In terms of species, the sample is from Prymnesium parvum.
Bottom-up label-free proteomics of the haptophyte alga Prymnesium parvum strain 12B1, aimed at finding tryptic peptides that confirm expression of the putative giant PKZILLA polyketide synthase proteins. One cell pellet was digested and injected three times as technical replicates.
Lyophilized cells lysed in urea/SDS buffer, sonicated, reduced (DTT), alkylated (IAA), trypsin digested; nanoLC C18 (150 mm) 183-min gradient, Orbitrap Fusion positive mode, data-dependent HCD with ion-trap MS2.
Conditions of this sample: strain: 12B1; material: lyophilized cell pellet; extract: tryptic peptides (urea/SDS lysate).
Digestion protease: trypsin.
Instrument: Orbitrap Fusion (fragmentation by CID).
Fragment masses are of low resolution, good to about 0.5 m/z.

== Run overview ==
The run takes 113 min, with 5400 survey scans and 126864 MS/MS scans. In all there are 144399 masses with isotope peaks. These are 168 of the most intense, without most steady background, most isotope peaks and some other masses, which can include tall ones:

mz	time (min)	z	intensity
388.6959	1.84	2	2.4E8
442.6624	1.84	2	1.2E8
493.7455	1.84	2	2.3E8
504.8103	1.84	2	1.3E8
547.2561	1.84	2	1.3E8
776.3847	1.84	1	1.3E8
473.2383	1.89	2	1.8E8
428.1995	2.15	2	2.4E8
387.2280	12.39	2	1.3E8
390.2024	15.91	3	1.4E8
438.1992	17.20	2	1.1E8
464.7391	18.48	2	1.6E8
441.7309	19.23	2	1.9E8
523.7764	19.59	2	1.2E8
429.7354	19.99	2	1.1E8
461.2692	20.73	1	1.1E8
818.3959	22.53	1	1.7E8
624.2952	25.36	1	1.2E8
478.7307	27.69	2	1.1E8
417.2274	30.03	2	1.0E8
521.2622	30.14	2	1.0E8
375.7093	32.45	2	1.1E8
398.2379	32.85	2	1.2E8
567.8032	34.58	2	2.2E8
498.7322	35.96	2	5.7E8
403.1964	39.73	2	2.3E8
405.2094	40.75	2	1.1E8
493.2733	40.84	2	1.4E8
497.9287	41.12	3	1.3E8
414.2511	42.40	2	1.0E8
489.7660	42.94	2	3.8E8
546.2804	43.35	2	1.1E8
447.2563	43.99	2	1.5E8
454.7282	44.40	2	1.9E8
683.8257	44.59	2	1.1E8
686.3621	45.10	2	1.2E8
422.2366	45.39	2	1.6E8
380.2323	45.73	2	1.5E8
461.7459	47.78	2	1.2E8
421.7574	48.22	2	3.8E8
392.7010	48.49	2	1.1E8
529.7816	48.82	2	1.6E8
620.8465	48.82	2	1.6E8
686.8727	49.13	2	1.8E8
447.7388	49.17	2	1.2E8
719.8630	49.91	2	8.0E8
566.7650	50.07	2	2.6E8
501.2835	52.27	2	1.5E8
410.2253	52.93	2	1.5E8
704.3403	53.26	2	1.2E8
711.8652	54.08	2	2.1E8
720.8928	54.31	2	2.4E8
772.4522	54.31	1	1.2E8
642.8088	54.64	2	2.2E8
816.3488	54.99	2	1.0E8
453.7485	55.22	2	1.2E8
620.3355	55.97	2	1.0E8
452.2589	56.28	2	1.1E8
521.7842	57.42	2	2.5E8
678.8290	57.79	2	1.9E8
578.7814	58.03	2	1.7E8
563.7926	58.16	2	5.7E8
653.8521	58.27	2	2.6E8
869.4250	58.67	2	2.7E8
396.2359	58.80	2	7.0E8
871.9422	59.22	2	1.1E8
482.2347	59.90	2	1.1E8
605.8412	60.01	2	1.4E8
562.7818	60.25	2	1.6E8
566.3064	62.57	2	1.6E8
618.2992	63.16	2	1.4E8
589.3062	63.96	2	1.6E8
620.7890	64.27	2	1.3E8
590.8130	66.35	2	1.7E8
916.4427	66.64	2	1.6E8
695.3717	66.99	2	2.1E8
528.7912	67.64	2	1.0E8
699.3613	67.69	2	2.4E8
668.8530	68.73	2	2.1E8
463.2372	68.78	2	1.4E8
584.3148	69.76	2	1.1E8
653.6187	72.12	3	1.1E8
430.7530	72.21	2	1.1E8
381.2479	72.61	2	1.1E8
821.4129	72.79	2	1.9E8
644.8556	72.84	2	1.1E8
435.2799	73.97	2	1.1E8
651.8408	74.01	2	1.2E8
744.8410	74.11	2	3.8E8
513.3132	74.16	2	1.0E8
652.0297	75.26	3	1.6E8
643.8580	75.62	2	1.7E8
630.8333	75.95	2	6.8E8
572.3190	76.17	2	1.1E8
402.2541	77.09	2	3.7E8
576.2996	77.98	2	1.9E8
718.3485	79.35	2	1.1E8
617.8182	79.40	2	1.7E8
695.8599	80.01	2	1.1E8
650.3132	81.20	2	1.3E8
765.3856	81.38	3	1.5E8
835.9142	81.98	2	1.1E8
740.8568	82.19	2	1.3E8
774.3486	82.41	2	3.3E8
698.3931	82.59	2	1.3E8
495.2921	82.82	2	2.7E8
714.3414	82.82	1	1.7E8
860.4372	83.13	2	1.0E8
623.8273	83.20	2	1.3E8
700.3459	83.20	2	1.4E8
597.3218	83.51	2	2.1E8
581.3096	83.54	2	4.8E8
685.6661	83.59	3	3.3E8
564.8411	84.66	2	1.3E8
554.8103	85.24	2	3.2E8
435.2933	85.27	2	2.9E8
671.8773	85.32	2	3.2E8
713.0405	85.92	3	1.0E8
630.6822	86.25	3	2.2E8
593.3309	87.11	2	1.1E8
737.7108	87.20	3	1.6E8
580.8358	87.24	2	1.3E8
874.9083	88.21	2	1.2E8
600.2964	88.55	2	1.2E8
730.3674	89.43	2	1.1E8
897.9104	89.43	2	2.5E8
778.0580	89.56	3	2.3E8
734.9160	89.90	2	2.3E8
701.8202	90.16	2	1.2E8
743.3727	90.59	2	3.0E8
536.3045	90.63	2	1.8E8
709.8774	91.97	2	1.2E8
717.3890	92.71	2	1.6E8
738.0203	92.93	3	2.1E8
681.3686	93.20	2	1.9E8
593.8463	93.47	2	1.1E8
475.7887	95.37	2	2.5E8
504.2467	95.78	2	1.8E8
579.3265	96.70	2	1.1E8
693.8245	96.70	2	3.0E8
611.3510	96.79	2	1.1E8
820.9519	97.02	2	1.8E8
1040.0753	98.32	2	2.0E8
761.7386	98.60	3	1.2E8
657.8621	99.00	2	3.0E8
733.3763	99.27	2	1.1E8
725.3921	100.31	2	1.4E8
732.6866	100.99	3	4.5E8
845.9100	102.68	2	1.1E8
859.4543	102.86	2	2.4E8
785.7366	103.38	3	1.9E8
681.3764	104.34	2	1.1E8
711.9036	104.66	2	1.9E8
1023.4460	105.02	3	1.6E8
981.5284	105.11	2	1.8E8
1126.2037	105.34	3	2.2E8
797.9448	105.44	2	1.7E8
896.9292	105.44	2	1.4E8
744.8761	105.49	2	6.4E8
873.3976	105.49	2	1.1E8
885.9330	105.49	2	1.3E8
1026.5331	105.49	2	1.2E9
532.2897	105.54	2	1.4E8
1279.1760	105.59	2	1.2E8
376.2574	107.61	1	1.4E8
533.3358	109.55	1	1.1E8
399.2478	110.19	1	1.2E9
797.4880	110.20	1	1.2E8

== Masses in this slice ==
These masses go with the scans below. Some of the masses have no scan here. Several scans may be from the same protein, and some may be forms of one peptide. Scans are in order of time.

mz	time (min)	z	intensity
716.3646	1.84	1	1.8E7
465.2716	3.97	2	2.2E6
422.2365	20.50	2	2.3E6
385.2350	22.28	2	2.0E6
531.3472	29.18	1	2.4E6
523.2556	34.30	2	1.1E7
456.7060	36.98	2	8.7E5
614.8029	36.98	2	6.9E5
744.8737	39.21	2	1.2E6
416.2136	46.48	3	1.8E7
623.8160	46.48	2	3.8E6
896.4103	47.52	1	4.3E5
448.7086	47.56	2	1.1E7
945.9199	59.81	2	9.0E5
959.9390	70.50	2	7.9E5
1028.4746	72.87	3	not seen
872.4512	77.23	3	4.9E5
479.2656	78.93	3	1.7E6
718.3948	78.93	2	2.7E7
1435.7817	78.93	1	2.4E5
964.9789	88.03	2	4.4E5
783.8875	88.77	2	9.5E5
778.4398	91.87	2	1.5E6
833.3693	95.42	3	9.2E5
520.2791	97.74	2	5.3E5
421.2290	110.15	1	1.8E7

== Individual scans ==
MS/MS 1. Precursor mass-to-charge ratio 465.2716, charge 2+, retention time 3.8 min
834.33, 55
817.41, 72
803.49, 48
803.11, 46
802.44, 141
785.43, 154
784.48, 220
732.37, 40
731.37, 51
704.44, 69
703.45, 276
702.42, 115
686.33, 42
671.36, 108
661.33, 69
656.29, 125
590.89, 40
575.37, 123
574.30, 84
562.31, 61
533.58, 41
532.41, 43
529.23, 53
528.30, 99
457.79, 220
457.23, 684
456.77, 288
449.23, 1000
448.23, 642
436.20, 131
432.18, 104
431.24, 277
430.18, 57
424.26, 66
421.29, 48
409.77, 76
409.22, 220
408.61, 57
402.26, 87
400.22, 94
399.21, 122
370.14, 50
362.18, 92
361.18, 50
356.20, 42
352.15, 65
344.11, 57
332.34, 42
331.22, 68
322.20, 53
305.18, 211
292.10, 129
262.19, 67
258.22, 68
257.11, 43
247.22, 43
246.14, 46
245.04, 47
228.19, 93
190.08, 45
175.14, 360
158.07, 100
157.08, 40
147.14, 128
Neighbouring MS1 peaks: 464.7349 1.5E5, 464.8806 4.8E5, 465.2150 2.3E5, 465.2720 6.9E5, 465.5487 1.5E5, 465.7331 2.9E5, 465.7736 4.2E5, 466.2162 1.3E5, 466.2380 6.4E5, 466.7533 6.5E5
Ranked matches: no peptide assigned

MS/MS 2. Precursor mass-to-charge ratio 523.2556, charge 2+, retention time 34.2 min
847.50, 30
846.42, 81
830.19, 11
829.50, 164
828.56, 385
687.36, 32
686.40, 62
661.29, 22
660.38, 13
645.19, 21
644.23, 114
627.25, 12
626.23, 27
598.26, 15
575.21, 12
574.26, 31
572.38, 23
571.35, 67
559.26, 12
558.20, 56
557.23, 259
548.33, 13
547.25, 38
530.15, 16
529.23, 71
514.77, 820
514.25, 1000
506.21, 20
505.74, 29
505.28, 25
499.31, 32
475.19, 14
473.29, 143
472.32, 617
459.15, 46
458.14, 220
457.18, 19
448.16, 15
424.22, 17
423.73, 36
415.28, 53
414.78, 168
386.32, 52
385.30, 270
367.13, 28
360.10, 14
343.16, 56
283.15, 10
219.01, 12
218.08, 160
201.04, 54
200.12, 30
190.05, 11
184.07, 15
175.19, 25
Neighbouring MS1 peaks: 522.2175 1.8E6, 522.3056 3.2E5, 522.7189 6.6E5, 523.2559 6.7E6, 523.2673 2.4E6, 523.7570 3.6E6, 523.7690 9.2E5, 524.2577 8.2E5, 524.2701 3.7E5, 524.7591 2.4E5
Ranked matches:
1) QAC[+57.0215]DVSPIR: 0.99
Protein: Small ribosomal subunit protein uS7 domain-containing protein (AB1Y20_010443, A0AB34IPS4)
Fragment ions: 175.19 [y1] | 385.30 [y3] | 472.32 [y4] | 571.35 [y5] | 686.40 [y6] | 846.42 [y7] | 423.73 [y7^2] | 200.12 [b2] | 475.19 [b4] | 574.26 [b5] | 661.29 [b6] | 414.78 [y7-18^2] | 343.16 [b3-17] | 458.14 [b4-17] | 557.23 [b5-17] | 644.23 [b6-17] | 514.25 [precursor-18^2] | 386.32 [y3 M+1] | 459.15 [b4-17 M+1] | 473.29 [y4 M+1] | 558.20 [b5-17 M+1] | 572.38 [y5 M+1] | 575.21 [b5 M+1] | 645.19 [b6-17 M+1] | 687.36 [y6 M+1] | 847.50 [y7 M+1]

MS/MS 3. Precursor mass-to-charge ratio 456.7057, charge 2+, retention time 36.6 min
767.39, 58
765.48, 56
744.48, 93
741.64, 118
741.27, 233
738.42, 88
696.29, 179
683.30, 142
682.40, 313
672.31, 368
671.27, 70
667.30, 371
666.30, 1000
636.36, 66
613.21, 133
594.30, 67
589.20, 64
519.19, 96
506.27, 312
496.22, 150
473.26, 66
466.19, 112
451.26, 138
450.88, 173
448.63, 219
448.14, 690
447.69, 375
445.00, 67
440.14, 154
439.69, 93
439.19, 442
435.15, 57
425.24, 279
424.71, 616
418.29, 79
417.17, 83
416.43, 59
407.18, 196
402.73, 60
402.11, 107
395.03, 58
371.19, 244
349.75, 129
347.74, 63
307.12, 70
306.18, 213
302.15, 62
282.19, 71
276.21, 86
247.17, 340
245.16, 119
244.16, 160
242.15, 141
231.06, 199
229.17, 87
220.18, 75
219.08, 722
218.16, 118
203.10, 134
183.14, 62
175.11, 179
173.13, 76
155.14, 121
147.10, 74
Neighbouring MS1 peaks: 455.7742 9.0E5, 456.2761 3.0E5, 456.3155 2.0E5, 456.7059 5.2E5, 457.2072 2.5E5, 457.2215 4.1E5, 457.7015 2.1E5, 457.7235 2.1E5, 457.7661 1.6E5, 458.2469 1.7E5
Ranked matches:
1) M[+15.9949]VC[+57.0215]SLMR: 0.95
Protein: Small ribosomal subunit protein uS7 domain-containing protein (AB1Y20_010443, A0AB34IPS4)
Fragment ions: 175.11 [y1] | 306.18 [y2] | 506.27 [y4] | 666.30 [y5] | 765.48 [y6] | 247.17 [b2] | 407.18 [b3] | 738.42 [b6] | 229.17 [b2-18] | 589.20 [b5-18] | 219.08 [a2] | 466.19 [a4] | 448.14 [precursor-18^2] | 667.30 [y5 M+1]

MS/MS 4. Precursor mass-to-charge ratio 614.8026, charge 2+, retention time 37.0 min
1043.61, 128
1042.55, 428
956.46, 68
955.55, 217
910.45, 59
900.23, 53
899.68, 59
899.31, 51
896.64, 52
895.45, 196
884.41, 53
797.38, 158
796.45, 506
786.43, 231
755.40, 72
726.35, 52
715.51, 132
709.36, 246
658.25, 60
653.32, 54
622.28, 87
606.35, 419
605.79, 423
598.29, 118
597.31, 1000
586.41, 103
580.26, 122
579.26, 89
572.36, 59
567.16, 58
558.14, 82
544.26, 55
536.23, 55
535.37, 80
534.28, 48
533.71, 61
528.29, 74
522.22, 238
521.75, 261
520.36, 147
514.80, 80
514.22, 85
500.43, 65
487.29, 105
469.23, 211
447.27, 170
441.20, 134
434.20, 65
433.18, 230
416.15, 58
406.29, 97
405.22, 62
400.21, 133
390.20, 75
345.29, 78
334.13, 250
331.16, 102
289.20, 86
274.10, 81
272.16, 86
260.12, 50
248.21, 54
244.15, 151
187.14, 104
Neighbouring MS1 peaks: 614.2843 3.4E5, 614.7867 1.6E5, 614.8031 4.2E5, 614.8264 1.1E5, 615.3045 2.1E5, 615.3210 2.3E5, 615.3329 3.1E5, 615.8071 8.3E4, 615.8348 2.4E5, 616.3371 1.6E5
Ranked matches:
1) SVFVSSSESATK: 0.99
Protein: inorganic diphosphatase (AB1Y20_002142, A0AB34JAU1)
Fragment ions: 248.21 [y2] | 406.29 [y4] | 535.37 [y5] | 622.28 [y6] | 709.36 [y7] | 796.45 [y8] | 895.45 [y9] | 1042.55 [y10] | 521.75 [y10^2] | 187.14 [b2] | 334.13 [b3] | 433.18 [b4] | 520.36 [b5] | 910.45 [b9] | 405.22 [a4] | 605.79 [precursor-18^2] | 434.20 [b4 M+1] | 797.38 [y8 M+1] | 896.64 [y9 M+1] | 1043.61 [y10 M+1]

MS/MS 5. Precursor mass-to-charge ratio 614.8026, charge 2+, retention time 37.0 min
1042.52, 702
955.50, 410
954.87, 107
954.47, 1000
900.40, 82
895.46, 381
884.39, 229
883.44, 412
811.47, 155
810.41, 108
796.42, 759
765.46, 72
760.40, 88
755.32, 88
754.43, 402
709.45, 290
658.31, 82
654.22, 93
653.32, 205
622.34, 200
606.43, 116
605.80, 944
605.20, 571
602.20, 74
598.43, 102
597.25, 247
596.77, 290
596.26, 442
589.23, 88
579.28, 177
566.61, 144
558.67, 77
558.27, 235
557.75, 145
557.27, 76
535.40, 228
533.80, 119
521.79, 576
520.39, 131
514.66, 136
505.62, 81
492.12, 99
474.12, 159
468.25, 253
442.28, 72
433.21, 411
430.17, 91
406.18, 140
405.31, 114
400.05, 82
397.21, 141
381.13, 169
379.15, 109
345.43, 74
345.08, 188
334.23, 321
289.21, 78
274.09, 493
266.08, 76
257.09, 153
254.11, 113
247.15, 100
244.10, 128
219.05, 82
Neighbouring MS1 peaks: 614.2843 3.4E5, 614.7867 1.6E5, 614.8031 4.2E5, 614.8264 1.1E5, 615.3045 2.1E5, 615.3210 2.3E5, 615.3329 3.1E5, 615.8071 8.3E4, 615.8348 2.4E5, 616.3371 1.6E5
Same precursor as scan 4 and at about the same time. The peaks in common include scan 4's y4, y5, y6, y7, y8, y9, y10 and y10^2.
Ranked matches:
1) SVFVSSSESATK: 0.99
Protein: inorganic diphosphatase (AB1Y20_002142, A0AB34JAU1)
Fragment ions: 406.18 [y4] | 535.40 [y5] | 622.34 [y6] | 709.45 [y7] | 796.42 [y8] | 895.46 [y9] | 1042.52 [y10] | 521.79 [y10^2] | 334.23 [b3] | 433.21 [b4] | 520.39 [b5] | 405.31 [a4] | 605.80 [precursor-18^2]

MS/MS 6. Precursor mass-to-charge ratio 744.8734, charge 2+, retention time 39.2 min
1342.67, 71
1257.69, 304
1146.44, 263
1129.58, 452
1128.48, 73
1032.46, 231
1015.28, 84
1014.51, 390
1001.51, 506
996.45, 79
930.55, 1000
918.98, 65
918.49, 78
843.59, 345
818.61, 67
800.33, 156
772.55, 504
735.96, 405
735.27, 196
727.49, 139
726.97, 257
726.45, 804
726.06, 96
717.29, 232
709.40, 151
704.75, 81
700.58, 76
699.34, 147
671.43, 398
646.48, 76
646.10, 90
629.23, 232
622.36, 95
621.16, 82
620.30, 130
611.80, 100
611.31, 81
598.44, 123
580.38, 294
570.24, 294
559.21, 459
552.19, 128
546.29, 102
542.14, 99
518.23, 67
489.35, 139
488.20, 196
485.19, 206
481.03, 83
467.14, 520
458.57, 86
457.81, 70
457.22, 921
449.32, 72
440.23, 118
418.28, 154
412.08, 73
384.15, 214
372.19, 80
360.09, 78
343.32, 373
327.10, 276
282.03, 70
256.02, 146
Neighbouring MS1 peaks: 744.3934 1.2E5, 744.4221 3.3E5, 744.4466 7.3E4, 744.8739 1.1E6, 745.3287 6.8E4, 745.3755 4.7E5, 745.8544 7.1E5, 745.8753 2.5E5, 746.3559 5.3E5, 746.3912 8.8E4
Ranked matches:
1) AC[+57.0215]QQASATTINPVK: 0.99
Protein: NYN domain-containing protein (AB1Y20_013450, A0AB34IHS0)
Fragment ions: 343.32 [y3] | 457.22 [y4] | 570.24 [y5] | 671.43 [y6] | 772.55 [y7] | 843.59 [y8] | 930.55 [y9] | 1001.51 [y10] | 1129.58 [y11] | 1257.69 [y12] | 709.40 [y13^2] | 360.09 [b3] | 488.20 [b4] | 559.21 [b5] | 717.29 [b7] | 1032.46 [b10] | 1146.44 [b11] | 1342.67 [b13] | 440.23 [y4-17] | 620.30 [y12-18^2] | 542.14 [b5-17] | 629.23 [b6-17] | 699.34 [b7-18] | 800.33 [b8-18] | 1014.51 [b10-18] | 1128.48 [b11-18] | 735.96 [precursor-18^2]

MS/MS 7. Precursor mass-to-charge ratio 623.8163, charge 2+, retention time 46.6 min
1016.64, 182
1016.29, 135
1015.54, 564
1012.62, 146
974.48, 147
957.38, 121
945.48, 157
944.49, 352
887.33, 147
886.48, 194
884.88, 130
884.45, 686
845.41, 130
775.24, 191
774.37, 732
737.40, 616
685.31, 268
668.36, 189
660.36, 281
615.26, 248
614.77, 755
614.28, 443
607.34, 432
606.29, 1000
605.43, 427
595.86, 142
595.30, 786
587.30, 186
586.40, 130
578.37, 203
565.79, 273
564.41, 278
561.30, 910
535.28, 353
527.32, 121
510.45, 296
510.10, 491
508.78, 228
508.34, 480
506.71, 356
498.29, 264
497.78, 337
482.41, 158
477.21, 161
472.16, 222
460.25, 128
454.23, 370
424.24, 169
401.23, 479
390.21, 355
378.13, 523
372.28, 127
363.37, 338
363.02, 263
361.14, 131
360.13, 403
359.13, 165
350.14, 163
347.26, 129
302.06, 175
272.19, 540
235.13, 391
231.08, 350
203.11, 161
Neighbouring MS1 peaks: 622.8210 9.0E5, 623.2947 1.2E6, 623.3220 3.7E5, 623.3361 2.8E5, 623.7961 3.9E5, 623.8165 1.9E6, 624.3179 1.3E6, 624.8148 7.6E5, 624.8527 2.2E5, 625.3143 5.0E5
Ranked matches:
1) YAQFIPHSAGR: 0.99
Protein: Small ribosomal subunit protein uS7 domain-containing protein (AB1Y20_010443, A0AB34IPS4)
Fragment ions: 390.21 [y4] | 527.32 [y5] | 737.40 [y7] | 884.45 [y8] | 1012.62 [y9] | 506.71 [y9^2] | 235.13 [b2] | 510.10 [b4] | 944.49 [b8] | 1015.54 [b9] | 508.34 [b9^2] | 614.77 [precursor-18^2] | 945.48 [b8 M+1]

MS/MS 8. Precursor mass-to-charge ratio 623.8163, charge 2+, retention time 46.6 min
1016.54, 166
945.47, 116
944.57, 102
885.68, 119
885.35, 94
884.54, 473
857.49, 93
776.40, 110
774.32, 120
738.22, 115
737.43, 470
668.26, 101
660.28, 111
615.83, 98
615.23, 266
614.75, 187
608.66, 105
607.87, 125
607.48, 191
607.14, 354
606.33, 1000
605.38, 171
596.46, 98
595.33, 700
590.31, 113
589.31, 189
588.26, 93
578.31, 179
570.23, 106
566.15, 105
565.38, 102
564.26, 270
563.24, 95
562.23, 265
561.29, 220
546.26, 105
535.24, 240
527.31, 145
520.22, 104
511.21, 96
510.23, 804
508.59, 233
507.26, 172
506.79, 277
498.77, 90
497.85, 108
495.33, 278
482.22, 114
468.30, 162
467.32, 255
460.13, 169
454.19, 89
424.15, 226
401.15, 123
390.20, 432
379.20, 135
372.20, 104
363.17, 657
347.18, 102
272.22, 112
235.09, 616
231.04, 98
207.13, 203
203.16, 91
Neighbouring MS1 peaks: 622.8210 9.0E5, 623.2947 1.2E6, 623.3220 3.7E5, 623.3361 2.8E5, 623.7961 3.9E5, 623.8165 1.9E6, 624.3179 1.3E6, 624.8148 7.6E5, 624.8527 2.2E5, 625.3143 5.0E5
Same precursor as scan 7 and at about the same time. Recurring here: that scan's b2, b4, b8, y4, y5, y7, y8 and y9^2.
Ranked matches:
1) YAQFIPHSAGR: 0.99
Protein: Small ribosomal subunit protein uS7 domain-containing protein (AB1Y20_010443, A0AB34IPS4)
Fragment ions: 390.20 [y4] | 527.31 [y5] | 737.43 [y7] | 884.54 [y8] | 506.79 [y9^2] | 235.09 [b2] | 363.17 [b3] | 510.23 [b4] | 857.49 [b7] | 944.57 [b8] | 372.20 [y4-18] | 605.38 [b5-18] | 207.13 [a2] | 482.22 [a4] | 606.33 [b5-17 or y6-18] | 614.75 [precursor-18^2] | 511.21 [b4 M+1] | 885.35 [y8 M+1]

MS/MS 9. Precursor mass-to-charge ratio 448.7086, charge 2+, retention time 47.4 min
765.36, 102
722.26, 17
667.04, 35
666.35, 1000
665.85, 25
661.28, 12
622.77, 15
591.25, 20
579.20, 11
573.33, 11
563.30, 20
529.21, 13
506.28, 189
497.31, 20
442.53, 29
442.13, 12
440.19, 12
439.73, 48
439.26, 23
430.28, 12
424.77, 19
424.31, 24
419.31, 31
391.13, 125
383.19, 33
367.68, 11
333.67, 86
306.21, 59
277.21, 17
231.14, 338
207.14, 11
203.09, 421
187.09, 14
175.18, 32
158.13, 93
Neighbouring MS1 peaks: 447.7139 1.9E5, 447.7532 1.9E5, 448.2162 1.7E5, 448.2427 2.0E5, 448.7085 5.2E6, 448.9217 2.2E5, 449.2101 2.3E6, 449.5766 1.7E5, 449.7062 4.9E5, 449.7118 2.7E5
Relative to scan 3, this peptide measures about 15.99 Da lighter. Shared peaks include scan 3's y1, y2, y4, y5 and y6. Shifted by that mass: scan 3's b2 to 231.14, b3 to 391.13, b6 to 722.26.
Ranked matches:
1) MVC[+57.0215]SLMR: 0.99
Protein: Small ribosomal subunit protein uS7 domain-containing protein (AB1Y20_010443, A0AB34IPS4)
Fragment ions: 175.18 [y1] | 306.21 [y2] | 419.31 [y3] | 506.28 [y4] | 666.35 [y5] | 333.67 [y5^2] | 765.36 [y6] | 383.19 [y6^2] | 231.14 [b2] | 391.13 [b3] | 591.25 [b5] | 722.26 [b6] | 158.13 [y1-17] | 203.09 [a2] | 439.73 [precursor-18^2]

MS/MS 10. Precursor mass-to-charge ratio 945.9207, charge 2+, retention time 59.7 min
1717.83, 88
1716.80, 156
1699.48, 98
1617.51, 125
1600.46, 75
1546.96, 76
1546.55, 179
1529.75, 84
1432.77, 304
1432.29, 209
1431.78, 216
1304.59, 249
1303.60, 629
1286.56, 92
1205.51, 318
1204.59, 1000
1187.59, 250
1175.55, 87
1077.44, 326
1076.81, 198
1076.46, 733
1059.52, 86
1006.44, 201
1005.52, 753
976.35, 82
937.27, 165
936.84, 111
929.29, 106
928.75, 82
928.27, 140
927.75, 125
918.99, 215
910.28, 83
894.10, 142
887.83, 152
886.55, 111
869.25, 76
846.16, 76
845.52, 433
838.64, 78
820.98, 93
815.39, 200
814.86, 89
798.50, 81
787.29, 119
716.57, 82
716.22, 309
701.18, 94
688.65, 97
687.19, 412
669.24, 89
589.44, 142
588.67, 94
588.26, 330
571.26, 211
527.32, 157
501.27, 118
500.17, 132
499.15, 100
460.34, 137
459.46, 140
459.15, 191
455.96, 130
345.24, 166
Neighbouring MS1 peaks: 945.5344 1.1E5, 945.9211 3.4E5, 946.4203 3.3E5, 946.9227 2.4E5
Ranked matches:
1) C[+57.0215]LADGAVQAC[+57.0215]EQENAVR: 0.99
Protein: Uncharacterized protein (AB1Y20_021040, A0AB34JIJ0)
Fragment ions: 459.15 [y4] | 845.52 [y7] | 1005.52 [y8] | 1076.46 [y9] | 1204.59 [y10] | 1303.60 [y11] | 1431.78 [y13] | 687.19 [b7] | 815.39 [b8] | 886.55 [b9] | 1175.55 [b11] | 1432.77 [b13] | 1716.80 [b16] | 1059.52 [y9-17] | 1187.59 [y10-17] | 499.15 [b5-18] | 669.24 [b7-18] | 798.50 [b8-17] | 869.25 [b9-17] | 1600.46 [b15-17] | 345.24 [y3 or b3] | 571.26 [y5-17 or b6-17] | 588.26 [b6 or y5] | 716.22 [y6 or y13^2] | 1286.56 [b12-17 or y11-17] | 1529.75 [y14-17 or b14-17] | 1546.55 [b14 or y14] | 1617.51 [b15 or y15] | 937.27 [precursor-18^2] | 1006.44 [y8 M+1] | 1205.51 [y10 M+1] | 1304.59 [y11 M+1] | 1717.83 [b16 M+1]

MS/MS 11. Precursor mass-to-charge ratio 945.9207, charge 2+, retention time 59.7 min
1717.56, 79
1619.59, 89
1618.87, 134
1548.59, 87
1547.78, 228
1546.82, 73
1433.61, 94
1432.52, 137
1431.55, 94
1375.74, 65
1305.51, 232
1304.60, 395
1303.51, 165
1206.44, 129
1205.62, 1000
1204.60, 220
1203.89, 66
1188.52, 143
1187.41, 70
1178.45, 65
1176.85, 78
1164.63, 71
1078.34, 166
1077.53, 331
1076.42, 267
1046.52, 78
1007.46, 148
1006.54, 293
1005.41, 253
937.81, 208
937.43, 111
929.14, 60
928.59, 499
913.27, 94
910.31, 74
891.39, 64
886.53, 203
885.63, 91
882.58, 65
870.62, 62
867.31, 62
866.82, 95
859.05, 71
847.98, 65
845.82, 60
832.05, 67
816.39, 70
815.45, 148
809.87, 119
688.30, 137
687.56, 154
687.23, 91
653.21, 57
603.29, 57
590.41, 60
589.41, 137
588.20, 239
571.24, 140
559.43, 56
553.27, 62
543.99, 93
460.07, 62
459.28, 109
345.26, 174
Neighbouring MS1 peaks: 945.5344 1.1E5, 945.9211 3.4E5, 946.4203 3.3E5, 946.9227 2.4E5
Same precursor as scan 10 and at about the same time. Shared peaks include scan 10's b8, b9, b13, y4, y8, y9, y10 and y13.
Ranked matches:
1) C[+57.0215]LADGAVQAC[+57.0215]EQENAVR: 0.99
Protein: Uncharacterized protein (AB1Y20_021040, A0AB34JIJ0)
Fragment ions: 459.28 [y4] | 1005.41 [y8] | 1076.42 [y9] | 1204.60 [y10] | 688.30 [y12^2] | 1431.55 [y13] | 687.23 [b7] | 815.45 [b8] | 886.53 [b9] | 1046.52 [b10] | 1432.52 [b13] | 1187.41 [y10-17] | 345.26 [y3 or b3] | 571.24 [y5-17 or b6-17] | 588.20 [b6 or y5] | 1303.51 [y11 or b12] | 816.39 [b8 M+1] | 1433.61 [b13 M+1]

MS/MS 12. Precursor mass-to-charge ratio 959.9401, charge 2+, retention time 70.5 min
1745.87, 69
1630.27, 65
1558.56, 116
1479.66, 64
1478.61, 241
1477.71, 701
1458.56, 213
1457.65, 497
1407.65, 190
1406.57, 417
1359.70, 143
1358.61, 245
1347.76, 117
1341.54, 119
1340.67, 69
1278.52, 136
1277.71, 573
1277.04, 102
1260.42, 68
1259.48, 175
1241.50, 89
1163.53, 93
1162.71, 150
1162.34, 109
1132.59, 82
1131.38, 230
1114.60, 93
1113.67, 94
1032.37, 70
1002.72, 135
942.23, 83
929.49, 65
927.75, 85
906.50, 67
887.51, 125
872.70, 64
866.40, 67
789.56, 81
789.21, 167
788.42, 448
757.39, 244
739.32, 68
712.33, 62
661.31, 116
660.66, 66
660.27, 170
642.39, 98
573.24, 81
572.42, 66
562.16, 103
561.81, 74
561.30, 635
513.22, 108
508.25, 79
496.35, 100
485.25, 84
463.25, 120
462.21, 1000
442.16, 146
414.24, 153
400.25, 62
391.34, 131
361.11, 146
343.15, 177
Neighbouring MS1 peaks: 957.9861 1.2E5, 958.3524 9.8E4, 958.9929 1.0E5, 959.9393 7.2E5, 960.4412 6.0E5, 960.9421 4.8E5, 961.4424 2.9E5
Ranked matches:
1) LNDVAEDC[+57.0215]DVQVVTADR: 0.99
Protein: NYN domain-containing protein (AB1Y20_013450, A0AB34IHS0)
Fragment ions: 361.11 [y3] | 462.21 [y4] | 561.30 [y5] | 660.27 [y6] | 788.42 [y7] | 887.51 [y8] | 1002.72 [y9] | 1162.71 [y10] | 1277.71 [y11] | 1406.57 [y12] | 1477.71 [y13] | 343.15 [b3] | 442.16 [b4] | 513.22 [b5] | 642.39 [b6] | 757.39 [b7] | 1032.37 [b9] | 1131.38 [b10] | 1259.48 [b11] | 1358.61 [b12] | 1457.65 [b13] | 1558.56 [b14] | 496.35 [b5-17] | 1241.50 [b11-18] | 1340.67 [b12-18] | 1341.54 [b12-17] | 414.24 [a4] | 485.25 [a5] | 463.25 [y4 M+1] | 1163.53 [y10 M+1] | 1260.42 [b11 M+1] | 1278.52 [y11 M+1] | 1359.70 [b12 M+1] | 1407.65 [y12 M+1] | 1458.56 [b13 M+1] | 1478.61 [y13 M+1]

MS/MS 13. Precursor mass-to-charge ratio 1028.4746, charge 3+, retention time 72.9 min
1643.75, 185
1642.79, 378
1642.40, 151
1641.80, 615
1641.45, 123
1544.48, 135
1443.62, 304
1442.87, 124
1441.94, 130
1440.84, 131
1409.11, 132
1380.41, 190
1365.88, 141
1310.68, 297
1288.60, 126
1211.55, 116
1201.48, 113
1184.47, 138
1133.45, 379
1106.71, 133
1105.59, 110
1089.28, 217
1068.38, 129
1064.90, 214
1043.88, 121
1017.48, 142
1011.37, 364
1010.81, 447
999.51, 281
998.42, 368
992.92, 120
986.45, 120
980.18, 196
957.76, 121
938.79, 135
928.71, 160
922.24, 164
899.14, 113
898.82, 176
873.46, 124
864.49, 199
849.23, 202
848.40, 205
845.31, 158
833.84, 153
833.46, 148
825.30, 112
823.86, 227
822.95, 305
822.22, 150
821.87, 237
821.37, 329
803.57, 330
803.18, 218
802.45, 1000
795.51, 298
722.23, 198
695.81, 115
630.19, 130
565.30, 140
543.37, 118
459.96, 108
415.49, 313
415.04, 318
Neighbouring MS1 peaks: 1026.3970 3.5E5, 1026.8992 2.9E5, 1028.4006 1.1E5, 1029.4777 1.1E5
Ranked matches:
1) APNFAPEHM[+15.9949]SIVQQQYNNPVPADDQTR: 0.90
Protein: Uncharacterized protein (AB1Y20_014951, A0AB34JZ59)
Fragment ions: 802.45 [y7] | 998.42 [y9] | 864.49 [b8] | 1011.37 [b9] | 1211.55 [b11] | 1310.68 [b12] | 848.40 [b15^2] | 986.45 [b17^2] | 1043.88 [b18^2] | 999.51 [y9 M+1]

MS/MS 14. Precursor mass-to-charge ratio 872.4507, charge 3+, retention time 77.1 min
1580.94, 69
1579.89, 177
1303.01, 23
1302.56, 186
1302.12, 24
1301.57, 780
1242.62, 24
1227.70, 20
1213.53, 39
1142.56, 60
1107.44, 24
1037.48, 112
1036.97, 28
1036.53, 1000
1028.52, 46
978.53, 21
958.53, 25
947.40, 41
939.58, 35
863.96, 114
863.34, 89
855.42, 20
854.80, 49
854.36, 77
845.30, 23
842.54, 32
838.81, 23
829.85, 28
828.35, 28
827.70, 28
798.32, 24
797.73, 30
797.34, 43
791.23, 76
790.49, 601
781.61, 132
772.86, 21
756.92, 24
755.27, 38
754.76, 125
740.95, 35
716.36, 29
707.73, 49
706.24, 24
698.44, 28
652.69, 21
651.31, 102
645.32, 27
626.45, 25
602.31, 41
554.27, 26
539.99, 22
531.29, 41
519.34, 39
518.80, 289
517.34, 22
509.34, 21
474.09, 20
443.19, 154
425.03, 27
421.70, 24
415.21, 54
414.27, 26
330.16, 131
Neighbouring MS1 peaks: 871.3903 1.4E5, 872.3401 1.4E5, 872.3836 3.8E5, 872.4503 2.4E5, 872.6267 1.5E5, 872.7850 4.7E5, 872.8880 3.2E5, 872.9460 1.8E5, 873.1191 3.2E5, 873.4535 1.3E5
Ranked matches:
1) ARPP[+15.9949]AAASDAVSLTALAPPPPANSSGGR: 0.20
2) ARP[+15.9949]PAAASDAVSLTALAPPPPANSSGGR: 0.20
The site of the modification is ambiguous.
Protein: NECAP PHear domain-containing protein (AB1Y20_006299, A0AB34J2C0), if the peptide is right
Fragment ions, assuming the first: 842.54 [y9] | 421.70 [y9^2] | 1036.53 [y11] | 518.80 [y11^2] | 1107.44 [y12] | 509.34 [b5] | 651.31 [b7] | 698.44 [b15^2] | 754.76 [b16^2] | 1579.89 [b17] | 790.49 [b17^2] | 781.61 [b17-18^2] | 1580.94 [b17 M+1]

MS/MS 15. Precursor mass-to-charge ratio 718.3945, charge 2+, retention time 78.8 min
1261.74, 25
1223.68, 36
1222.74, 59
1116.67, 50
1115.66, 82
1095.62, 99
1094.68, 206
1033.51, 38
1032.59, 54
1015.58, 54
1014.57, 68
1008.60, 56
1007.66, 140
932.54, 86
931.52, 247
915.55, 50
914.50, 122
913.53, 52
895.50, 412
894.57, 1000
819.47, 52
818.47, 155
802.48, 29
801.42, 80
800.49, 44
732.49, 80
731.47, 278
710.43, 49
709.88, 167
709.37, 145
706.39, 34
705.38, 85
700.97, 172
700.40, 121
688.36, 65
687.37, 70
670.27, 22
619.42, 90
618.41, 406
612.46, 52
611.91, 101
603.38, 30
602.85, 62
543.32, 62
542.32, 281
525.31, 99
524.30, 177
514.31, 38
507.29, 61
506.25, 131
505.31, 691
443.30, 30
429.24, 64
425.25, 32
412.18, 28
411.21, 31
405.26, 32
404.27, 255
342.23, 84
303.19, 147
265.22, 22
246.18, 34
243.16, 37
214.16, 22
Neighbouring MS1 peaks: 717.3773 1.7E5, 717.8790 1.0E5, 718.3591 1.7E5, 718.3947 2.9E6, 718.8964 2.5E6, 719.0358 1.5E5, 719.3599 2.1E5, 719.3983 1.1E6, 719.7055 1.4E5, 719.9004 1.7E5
Ranked matches:
1) VNQSIYLITTGAR: 0.99
Protein: Small ribosomal subunit protein uS7 domain-containing protein (AB1Y20_010443, A0AB34IPS4)
Fragment ions: 246.18 [y2] | 303.19 [y3] | 404.27 [y4] | 505.31 [y5] | 618.41 [y6] | 731.47 [y7] | 894.57 [y8] | 1007.66 [y9] | 1094.68 [y10] | 1222.74 [y11] | 611.91 [y11^2] | 214.16 [b2] | 342.23 [b3] | 429.24 [b4] | 542.32 [b5] | 705.38 [b6] | 818.47 [b7] | 931.52 [b8] | 1032.59 [b9] | 1261.74 [b12] | 411.21 [b4-18] | 524.30 [b5-18] | 687.37 [b6-18] | 800.49 [b7-18] | 801.42 [b7-17] | 913.53 [b8-18] | 914.50 [b8-17] | 1014.57 [b9-18] | 1115.66 [b10-18] | 514.31 [a5] | 709.37 [precursor-18^2] | 405.26 [y4 M+1] | 506.25 [y5 M+1] | 543.32 [b5 M+1] | 619.42 [y6 M+1] | 706.39 [b6 M+1] | 732.49 [y7 M+1] | 802.48 [b7-17 M+1] | 819.47 [b7 M+1] | 895.50 [y8 M+1] | 915.55 [b8-17 M+1] | 932.54 [b8 M+1] | 1008.60 [y9 M+1] | 1033.51 [b9 M+1] | 1095.62 [y10 M+1] | 1223.68 [y11 M+1]

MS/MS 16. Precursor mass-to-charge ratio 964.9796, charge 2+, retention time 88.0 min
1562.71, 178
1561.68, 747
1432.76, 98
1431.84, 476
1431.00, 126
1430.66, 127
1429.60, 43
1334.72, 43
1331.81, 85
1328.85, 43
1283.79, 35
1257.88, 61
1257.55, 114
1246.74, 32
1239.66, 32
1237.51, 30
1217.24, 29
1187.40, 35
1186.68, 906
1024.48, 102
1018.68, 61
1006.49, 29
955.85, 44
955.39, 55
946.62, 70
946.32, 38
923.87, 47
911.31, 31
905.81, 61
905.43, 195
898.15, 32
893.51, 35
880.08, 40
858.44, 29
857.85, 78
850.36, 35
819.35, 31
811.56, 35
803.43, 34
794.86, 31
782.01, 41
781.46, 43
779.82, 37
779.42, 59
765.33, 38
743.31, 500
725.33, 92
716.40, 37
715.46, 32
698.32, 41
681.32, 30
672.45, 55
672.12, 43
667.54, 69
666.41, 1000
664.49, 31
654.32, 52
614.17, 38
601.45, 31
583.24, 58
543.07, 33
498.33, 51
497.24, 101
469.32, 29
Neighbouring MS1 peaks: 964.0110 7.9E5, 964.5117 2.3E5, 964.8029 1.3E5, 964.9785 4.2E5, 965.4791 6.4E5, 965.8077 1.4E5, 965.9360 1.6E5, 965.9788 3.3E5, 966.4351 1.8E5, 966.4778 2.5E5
Ranked matches:
1) EAEEAAAAPALPAQDFSLK: 0.90
Protein: NECAP PHear domain-containing protein (AB1Y20_006299, A0AB34J2C0)
Fragment ions: 905.43 [y8] | 1018.68 [y9] | 1186.68 [y11] | 1257.55 [y12] | 1328.85 [y13] | 601.45 [b6] | 672.45 [b7] | 743.31 [b8] | 911.31 [b10] | 1024.48 [b11] | 1239.66 [y12-18] | 583.24 [b6-18] | 654.32 [b7-18] | 725.33 [b8-18] | 893.51 [b10-18] | 1006.49 [b11-18] | 715.46 [a8]

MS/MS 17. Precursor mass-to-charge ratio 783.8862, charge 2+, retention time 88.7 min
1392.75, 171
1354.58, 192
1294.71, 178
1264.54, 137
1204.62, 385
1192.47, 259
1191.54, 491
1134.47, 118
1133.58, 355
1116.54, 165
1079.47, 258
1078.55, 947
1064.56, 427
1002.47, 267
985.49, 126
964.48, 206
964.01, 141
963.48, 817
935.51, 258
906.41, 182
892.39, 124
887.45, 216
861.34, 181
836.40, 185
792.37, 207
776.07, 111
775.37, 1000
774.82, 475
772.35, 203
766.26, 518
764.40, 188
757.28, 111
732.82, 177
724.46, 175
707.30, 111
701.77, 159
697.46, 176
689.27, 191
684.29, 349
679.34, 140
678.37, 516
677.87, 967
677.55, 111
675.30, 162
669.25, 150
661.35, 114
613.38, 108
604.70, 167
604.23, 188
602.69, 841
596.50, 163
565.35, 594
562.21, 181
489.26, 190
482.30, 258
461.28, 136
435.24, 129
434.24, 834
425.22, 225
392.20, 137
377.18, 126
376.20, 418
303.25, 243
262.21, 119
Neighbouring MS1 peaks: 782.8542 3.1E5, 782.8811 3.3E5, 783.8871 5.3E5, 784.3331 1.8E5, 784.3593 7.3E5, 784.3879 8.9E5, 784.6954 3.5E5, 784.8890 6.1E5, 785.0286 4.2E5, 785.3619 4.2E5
Ranked matches:
1) VIYIDGNNLMMQR: 0.99
Protein: NYN domain-containing protein (AB1Y20_013450, A0AB34IHS0)
Fragment ions: 303.25 [y2] | 434.24 [y3] | 565.35 [y4] | 678.37 [y5] | 792.37 [y6] | 906.41 [y7] | 963.48 [y8] | 482.30 [y8^2] | 1078.55 [y9] | 1191.54 [y10] | 596.50 [y10^2] | 1354.58 [y11] | 677.87 [y11^2] | 376.20 [b3] | 489.26 [b4] | 604.23 [b5] | 661.35 [b6] | 1002.47 [b9] | 1133.58 [b10] | 1264.54 [b11] | 1392.75 [b12] | 985.49 [b9-17] | 1116.54 [b10-17] | 461.28 [a4] | 774.82 [precursor-18^2] | 377.18 [b3 M+1] | 435.24 [y3 M+1] | 679.34 [y5 M+1] | 1079.47 [y9 M+1] | 1134.47 [b10 M+1] | 1192.47 [y10 M+1]

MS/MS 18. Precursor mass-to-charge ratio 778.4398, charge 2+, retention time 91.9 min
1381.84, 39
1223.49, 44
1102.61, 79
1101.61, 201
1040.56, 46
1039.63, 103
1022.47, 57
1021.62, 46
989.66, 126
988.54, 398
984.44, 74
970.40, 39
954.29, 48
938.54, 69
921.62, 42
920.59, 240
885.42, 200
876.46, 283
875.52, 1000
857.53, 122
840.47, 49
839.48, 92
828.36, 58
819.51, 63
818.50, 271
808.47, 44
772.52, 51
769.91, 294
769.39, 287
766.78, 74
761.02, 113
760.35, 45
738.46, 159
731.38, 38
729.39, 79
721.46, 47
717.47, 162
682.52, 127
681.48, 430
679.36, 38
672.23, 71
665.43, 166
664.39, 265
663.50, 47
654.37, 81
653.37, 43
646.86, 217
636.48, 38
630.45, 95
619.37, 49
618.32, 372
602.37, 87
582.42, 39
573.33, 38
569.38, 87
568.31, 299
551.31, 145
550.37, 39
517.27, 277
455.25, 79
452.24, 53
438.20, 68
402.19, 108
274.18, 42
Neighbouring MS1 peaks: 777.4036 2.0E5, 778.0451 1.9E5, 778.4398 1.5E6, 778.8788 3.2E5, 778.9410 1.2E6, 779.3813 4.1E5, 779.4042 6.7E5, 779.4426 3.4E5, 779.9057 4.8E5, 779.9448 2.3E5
Ranked matches:
1) AVNGLLIGTVTDGAVR: 0.99
Protein: MPN domain-containing protein (AB1Y20_014100, A0AB34IIC3)
Fragment ions: 274.18 [y2] | 402.19 [y4] | 517.27 [y5] | 618.32 [y6] | 717.47 [y7] | 818.50 [y8] | 875.52 [y9] | 988.54 [y10] | 1101.61 [y11] | 636.48 [y13^2] | 455.25 [b5] | 568.31 [b6] | 681.48 [b7] | 738.46 [b8] | 839.48 [b9] | 938.54 [b10] | 1039.63 [b11] | 1381.84 [b15] | 857.53 [y9-18] | 550.37 [b6-18] | 551.31 [b6-17] | 663.50 [b7-18] | 664.39 [b7-17] | 721.46 [b8-17] | 920.59 [b10-18] | 1021.62 [b11-18] | 653.37 [a7] | 769.39 [precursor-18^2] | 569.38 [b6 M+1] | 619.37 [y6 M+1] | 682.52 [b7 M+1] | 819.51 [y8 M+1] | 840.47 [b9 M+1] | 876.46 [y9 M+1] | 989.66 [y10 M+1] | 1040.56 [b11 M+1] | 1102.61 [y11 M+1]

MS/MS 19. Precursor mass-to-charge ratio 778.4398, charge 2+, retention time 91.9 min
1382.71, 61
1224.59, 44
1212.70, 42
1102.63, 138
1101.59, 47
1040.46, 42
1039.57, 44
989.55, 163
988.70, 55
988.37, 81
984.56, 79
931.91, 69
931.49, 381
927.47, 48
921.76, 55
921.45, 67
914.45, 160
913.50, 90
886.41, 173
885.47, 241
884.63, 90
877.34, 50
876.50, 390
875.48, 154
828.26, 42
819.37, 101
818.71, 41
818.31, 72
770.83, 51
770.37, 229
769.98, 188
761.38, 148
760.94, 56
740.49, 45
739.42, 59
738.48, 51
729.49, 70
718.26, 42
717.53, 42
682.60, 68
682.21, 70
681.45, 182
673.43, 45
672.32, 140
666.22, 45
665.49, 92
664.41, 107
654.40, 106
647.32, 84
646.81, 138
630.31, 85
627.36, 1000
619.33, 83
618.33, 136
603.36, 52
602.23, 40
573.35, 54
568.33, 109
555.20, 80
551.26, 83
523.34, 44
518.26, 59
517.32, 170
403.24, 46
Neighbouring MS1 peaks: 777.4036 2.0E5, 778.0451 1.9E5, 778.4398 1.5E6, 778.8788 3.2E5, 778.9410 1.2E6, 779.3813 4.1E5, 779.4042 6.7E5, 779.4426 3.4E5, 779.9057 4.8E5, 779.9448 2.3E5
Same precursor as scan 18 and at about the same time. Recurring here: scan 18's b8, b11, y5, y6, y7, y9, y10 and y11.
Ranked matches:
1) AVNGLLIGTVTDGAVR: 0.90
Protein: MPN domain-containing protein (AB1Y20_014100, A0AB34IIC3)
Fragment ions: 517.32 [y5] | 618.33 [y6] | 717.53 [y7] | 875.48 [y9] | 988.70 [y10] | 1101.59 [y11] | 568.33 [b6] | 681.45 [b7] | 738.48 [b8] | 1039.57 [b11] | 627.36 [y13-18^2] | 664.41 [b7-17] | 551.26 [b6-17 or y11^2] | 518.26 [y5 M+1]

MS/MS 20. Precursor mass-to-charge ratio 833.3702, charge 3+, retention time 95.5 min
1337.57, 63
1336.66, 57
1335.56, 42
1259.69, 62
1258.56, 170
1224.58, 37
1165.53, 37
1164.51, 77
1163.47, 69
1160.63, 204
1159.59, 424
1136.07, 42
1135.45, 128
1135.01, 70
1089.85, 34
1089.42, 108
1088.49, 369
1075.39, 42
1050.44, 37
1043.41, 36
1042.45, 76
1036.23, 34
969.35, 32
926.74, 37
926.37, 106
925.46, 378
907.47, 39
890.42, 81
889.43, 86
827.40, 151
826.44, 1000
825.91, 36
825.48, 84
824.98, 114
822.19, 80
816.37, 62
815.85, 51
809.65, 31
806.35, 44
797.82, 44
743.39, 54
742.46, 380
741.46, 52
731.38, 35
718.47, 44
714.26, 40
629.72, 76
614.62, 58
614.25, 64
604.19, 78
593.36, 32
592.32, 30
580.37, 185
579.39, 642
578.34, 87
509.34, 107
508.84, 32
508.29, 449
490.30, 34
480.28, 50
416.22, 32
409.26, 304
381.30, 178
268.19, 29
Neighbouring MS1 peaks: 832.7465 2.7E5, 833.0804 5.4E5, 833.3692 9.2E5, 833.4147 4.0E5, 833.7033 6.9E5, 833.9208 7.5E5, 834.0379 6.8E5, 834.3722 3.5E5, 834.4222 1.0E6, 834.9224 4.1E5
Ranked matches:
1) MVGQFDDKDWINC[+57.0215]GDIDNSIR: 0.90
Protein: Uncharacterized protein (AB1Y20_021040, A0AB34JIJ0)
Fragment ions: 604.19 [y5] | 889.43 [y8] | 1163.47 [y10] | 416.22 [b4] | 1335.56 [b11] | 1258.56 [y11-18] | 824.98 [b14-18^2] | 1259.69 [y11-18 M+1]

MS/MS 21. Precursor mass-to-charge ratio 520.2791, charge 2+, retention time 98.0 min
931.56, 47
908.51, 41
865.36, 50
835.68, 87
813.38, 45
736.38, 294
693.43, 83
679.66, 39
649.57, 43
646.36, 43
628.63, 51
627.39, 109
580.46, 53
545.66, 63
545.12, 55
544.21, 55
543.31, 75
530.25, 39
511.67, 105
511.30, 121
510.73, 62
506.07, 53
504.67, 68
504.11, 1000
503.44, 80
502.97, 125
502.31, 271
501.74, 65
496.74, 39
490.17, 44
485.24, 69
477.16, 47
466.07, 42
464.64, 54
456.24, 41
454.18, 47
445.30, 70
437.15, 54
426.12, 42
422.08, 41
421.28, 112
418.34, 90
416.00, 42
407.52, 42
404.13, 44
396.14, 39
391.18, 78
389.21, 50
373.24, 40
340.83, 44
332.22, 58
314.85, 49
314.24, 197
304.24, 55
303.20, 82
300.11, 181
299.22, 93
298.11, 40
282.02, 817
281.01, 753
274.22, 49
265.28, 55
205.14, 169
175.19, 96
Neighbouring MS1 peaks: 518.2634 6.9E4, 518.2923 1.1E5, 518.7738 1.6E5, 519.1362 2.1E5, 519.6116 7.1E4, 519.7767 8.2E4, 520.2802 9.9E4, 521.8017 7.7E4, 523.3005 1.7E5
Ranked matches:
1) GFVSDLFVR: 0.99
Protein: Uncharacterized protein (AB1Y20_013521, A0AB34IIU8)
Fragment ions: 175.19 [y1] | 274.22 [y2] | 421.28 [y3] | 736.38 [y6] | 835.68 [y7] | 418.34 [y7^2] | 205.14 [b2] | 304.24 [b3] | 391.18 [b4] | 373.24 [b4-18] | 511.30 [precursor-18^2] | 422.08 [y3 M+1]

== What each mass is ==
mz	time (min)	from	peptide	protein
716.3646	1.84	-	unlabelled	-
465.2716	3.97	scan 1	unlabelled	-
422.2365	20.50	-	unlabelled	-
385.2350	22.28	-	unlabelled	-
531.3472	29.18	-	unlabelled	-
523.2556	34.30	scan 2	QAC[+57.0215]DVSPIR	Small ribosomal subunit protein uS7 domain-containing protein (A0AB34IPS4)
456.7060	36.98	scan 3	M[+15.9949]VC[+57.0215]SLMR	Small ribosomal subunit protein uS7 domain-containing protein (A0AB34IPS4)
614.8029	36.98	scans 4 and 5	SVFVSSSESATK	inorganic diphosphatase (A0AB34JAU1)
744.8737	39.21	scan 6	AC[+57.0215]QQASATTINPVK	NYN domain-containing protein (A0AB34IHS0)
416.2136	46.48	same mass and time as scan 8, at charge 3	YAQFIPHSAGR	Small ribosomal subunit protein uS7 domain-containing protein (A0AB34IPS4)
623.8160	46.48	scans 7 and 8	YAQFIPHSAGR	Small ribosomal subunit protein uS7 domain-containing protein (A0AB34IPS4)
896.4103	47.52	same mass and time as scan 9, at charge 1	MVC[+57.0215]SLMR	Small ribosomal subunit protein uS7 domain-containing protein (A0AB34IPS4)
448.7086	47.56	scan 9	MVC[+57.0215]SLMR	Small ribosomal subunit protein uS7 domain-containing protein (A0AB34IPS4)
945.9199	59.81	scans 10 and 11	C[+57.0215]LADGAVQAC[+57.0215]EQENAVR	Uncharacterized protein (A0AB34JIJ0)
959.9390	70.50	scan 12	LNDVAEDC[+57.0215]DVQVVTADR	NYN domain-containing protein (A0AB34IHS0)
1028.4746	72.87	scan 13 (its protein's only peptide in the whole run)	APNFAPEHM[+15.9949]SIVQQQYNNPVPADDQTR	Uncharacterized protein (A0AB34JZ59) (rests on one peptide)
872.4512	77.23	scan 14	ARPP[+15.9949]AAASDAVSLTALAPPPPANSSGGR (only a guess)	NECAP PHear domain-containing protein (A0AB34J2C0), if the peptide is right
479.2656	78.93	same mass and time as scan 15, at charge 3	VNQSIYLITTGAR	Small ribosomal subunit protein uS7 domain-containing protein (A0AB34IPS4)
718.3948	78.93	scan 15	VNQSIYLITTGAR	Small ribosomal subunit protein uS7 domain-containing protein (A0AB34IPS4)
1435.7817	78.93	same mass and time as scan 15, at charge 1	VNQSIYLITTGAR	Small ribosomal subunit protein uS7 domain-containing protein (A0AB34IPS4)
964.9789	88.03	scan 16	EAEEAAAAPALPAQDFSLK	NECAP PHear domain-containing protein (A0AB34J2C0)
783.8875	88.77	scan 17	VIYIDGNNLMMQR	NYN domain-containing protein (A0AB34IHS0)
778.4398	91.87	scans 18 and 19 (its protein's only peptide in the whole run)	AVNGLLIGTVTDGAVR	MPN domain-containing protein (A0AB34IIC3) (rests on one peptide)
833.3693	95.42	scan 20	MVGQFDDKDWINC[+57.0215]GDIDNSIR	Uncharacterized protein (A0AB34JIJ0)
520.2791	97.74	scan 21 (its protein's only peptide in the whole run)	GFVSDLFVR	Uncharacterized protein (A0AB34IIU8) (rests on one peptide)
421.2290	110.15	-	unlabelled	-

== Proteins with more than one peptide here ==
- Scans 2, 3, 7, 8, 9 and 15: 4 peptides of Small ribosomal subunit protein uS7 domain-containing protein (AB1Y20_010443, A0AB34IPS4). These scans cover residues 36-46, 63-69, 128-136 and 138-150 of its 195 residues.
- Scans 6, 12 and 17: 3 peptides of NYN domain-containing protein (AB1Y20_013450, A0AB34IHS0). These scans cover residues 51-63, 129-145 and 150-163 of its 189 residues.
- Scans 10, 11 and 20: 2 peptides of Uncharacterized protein (AB1Y20_021040, A0AB34JIJ0). These scans cover residues 65-85 and 107-123 of its 552 residues.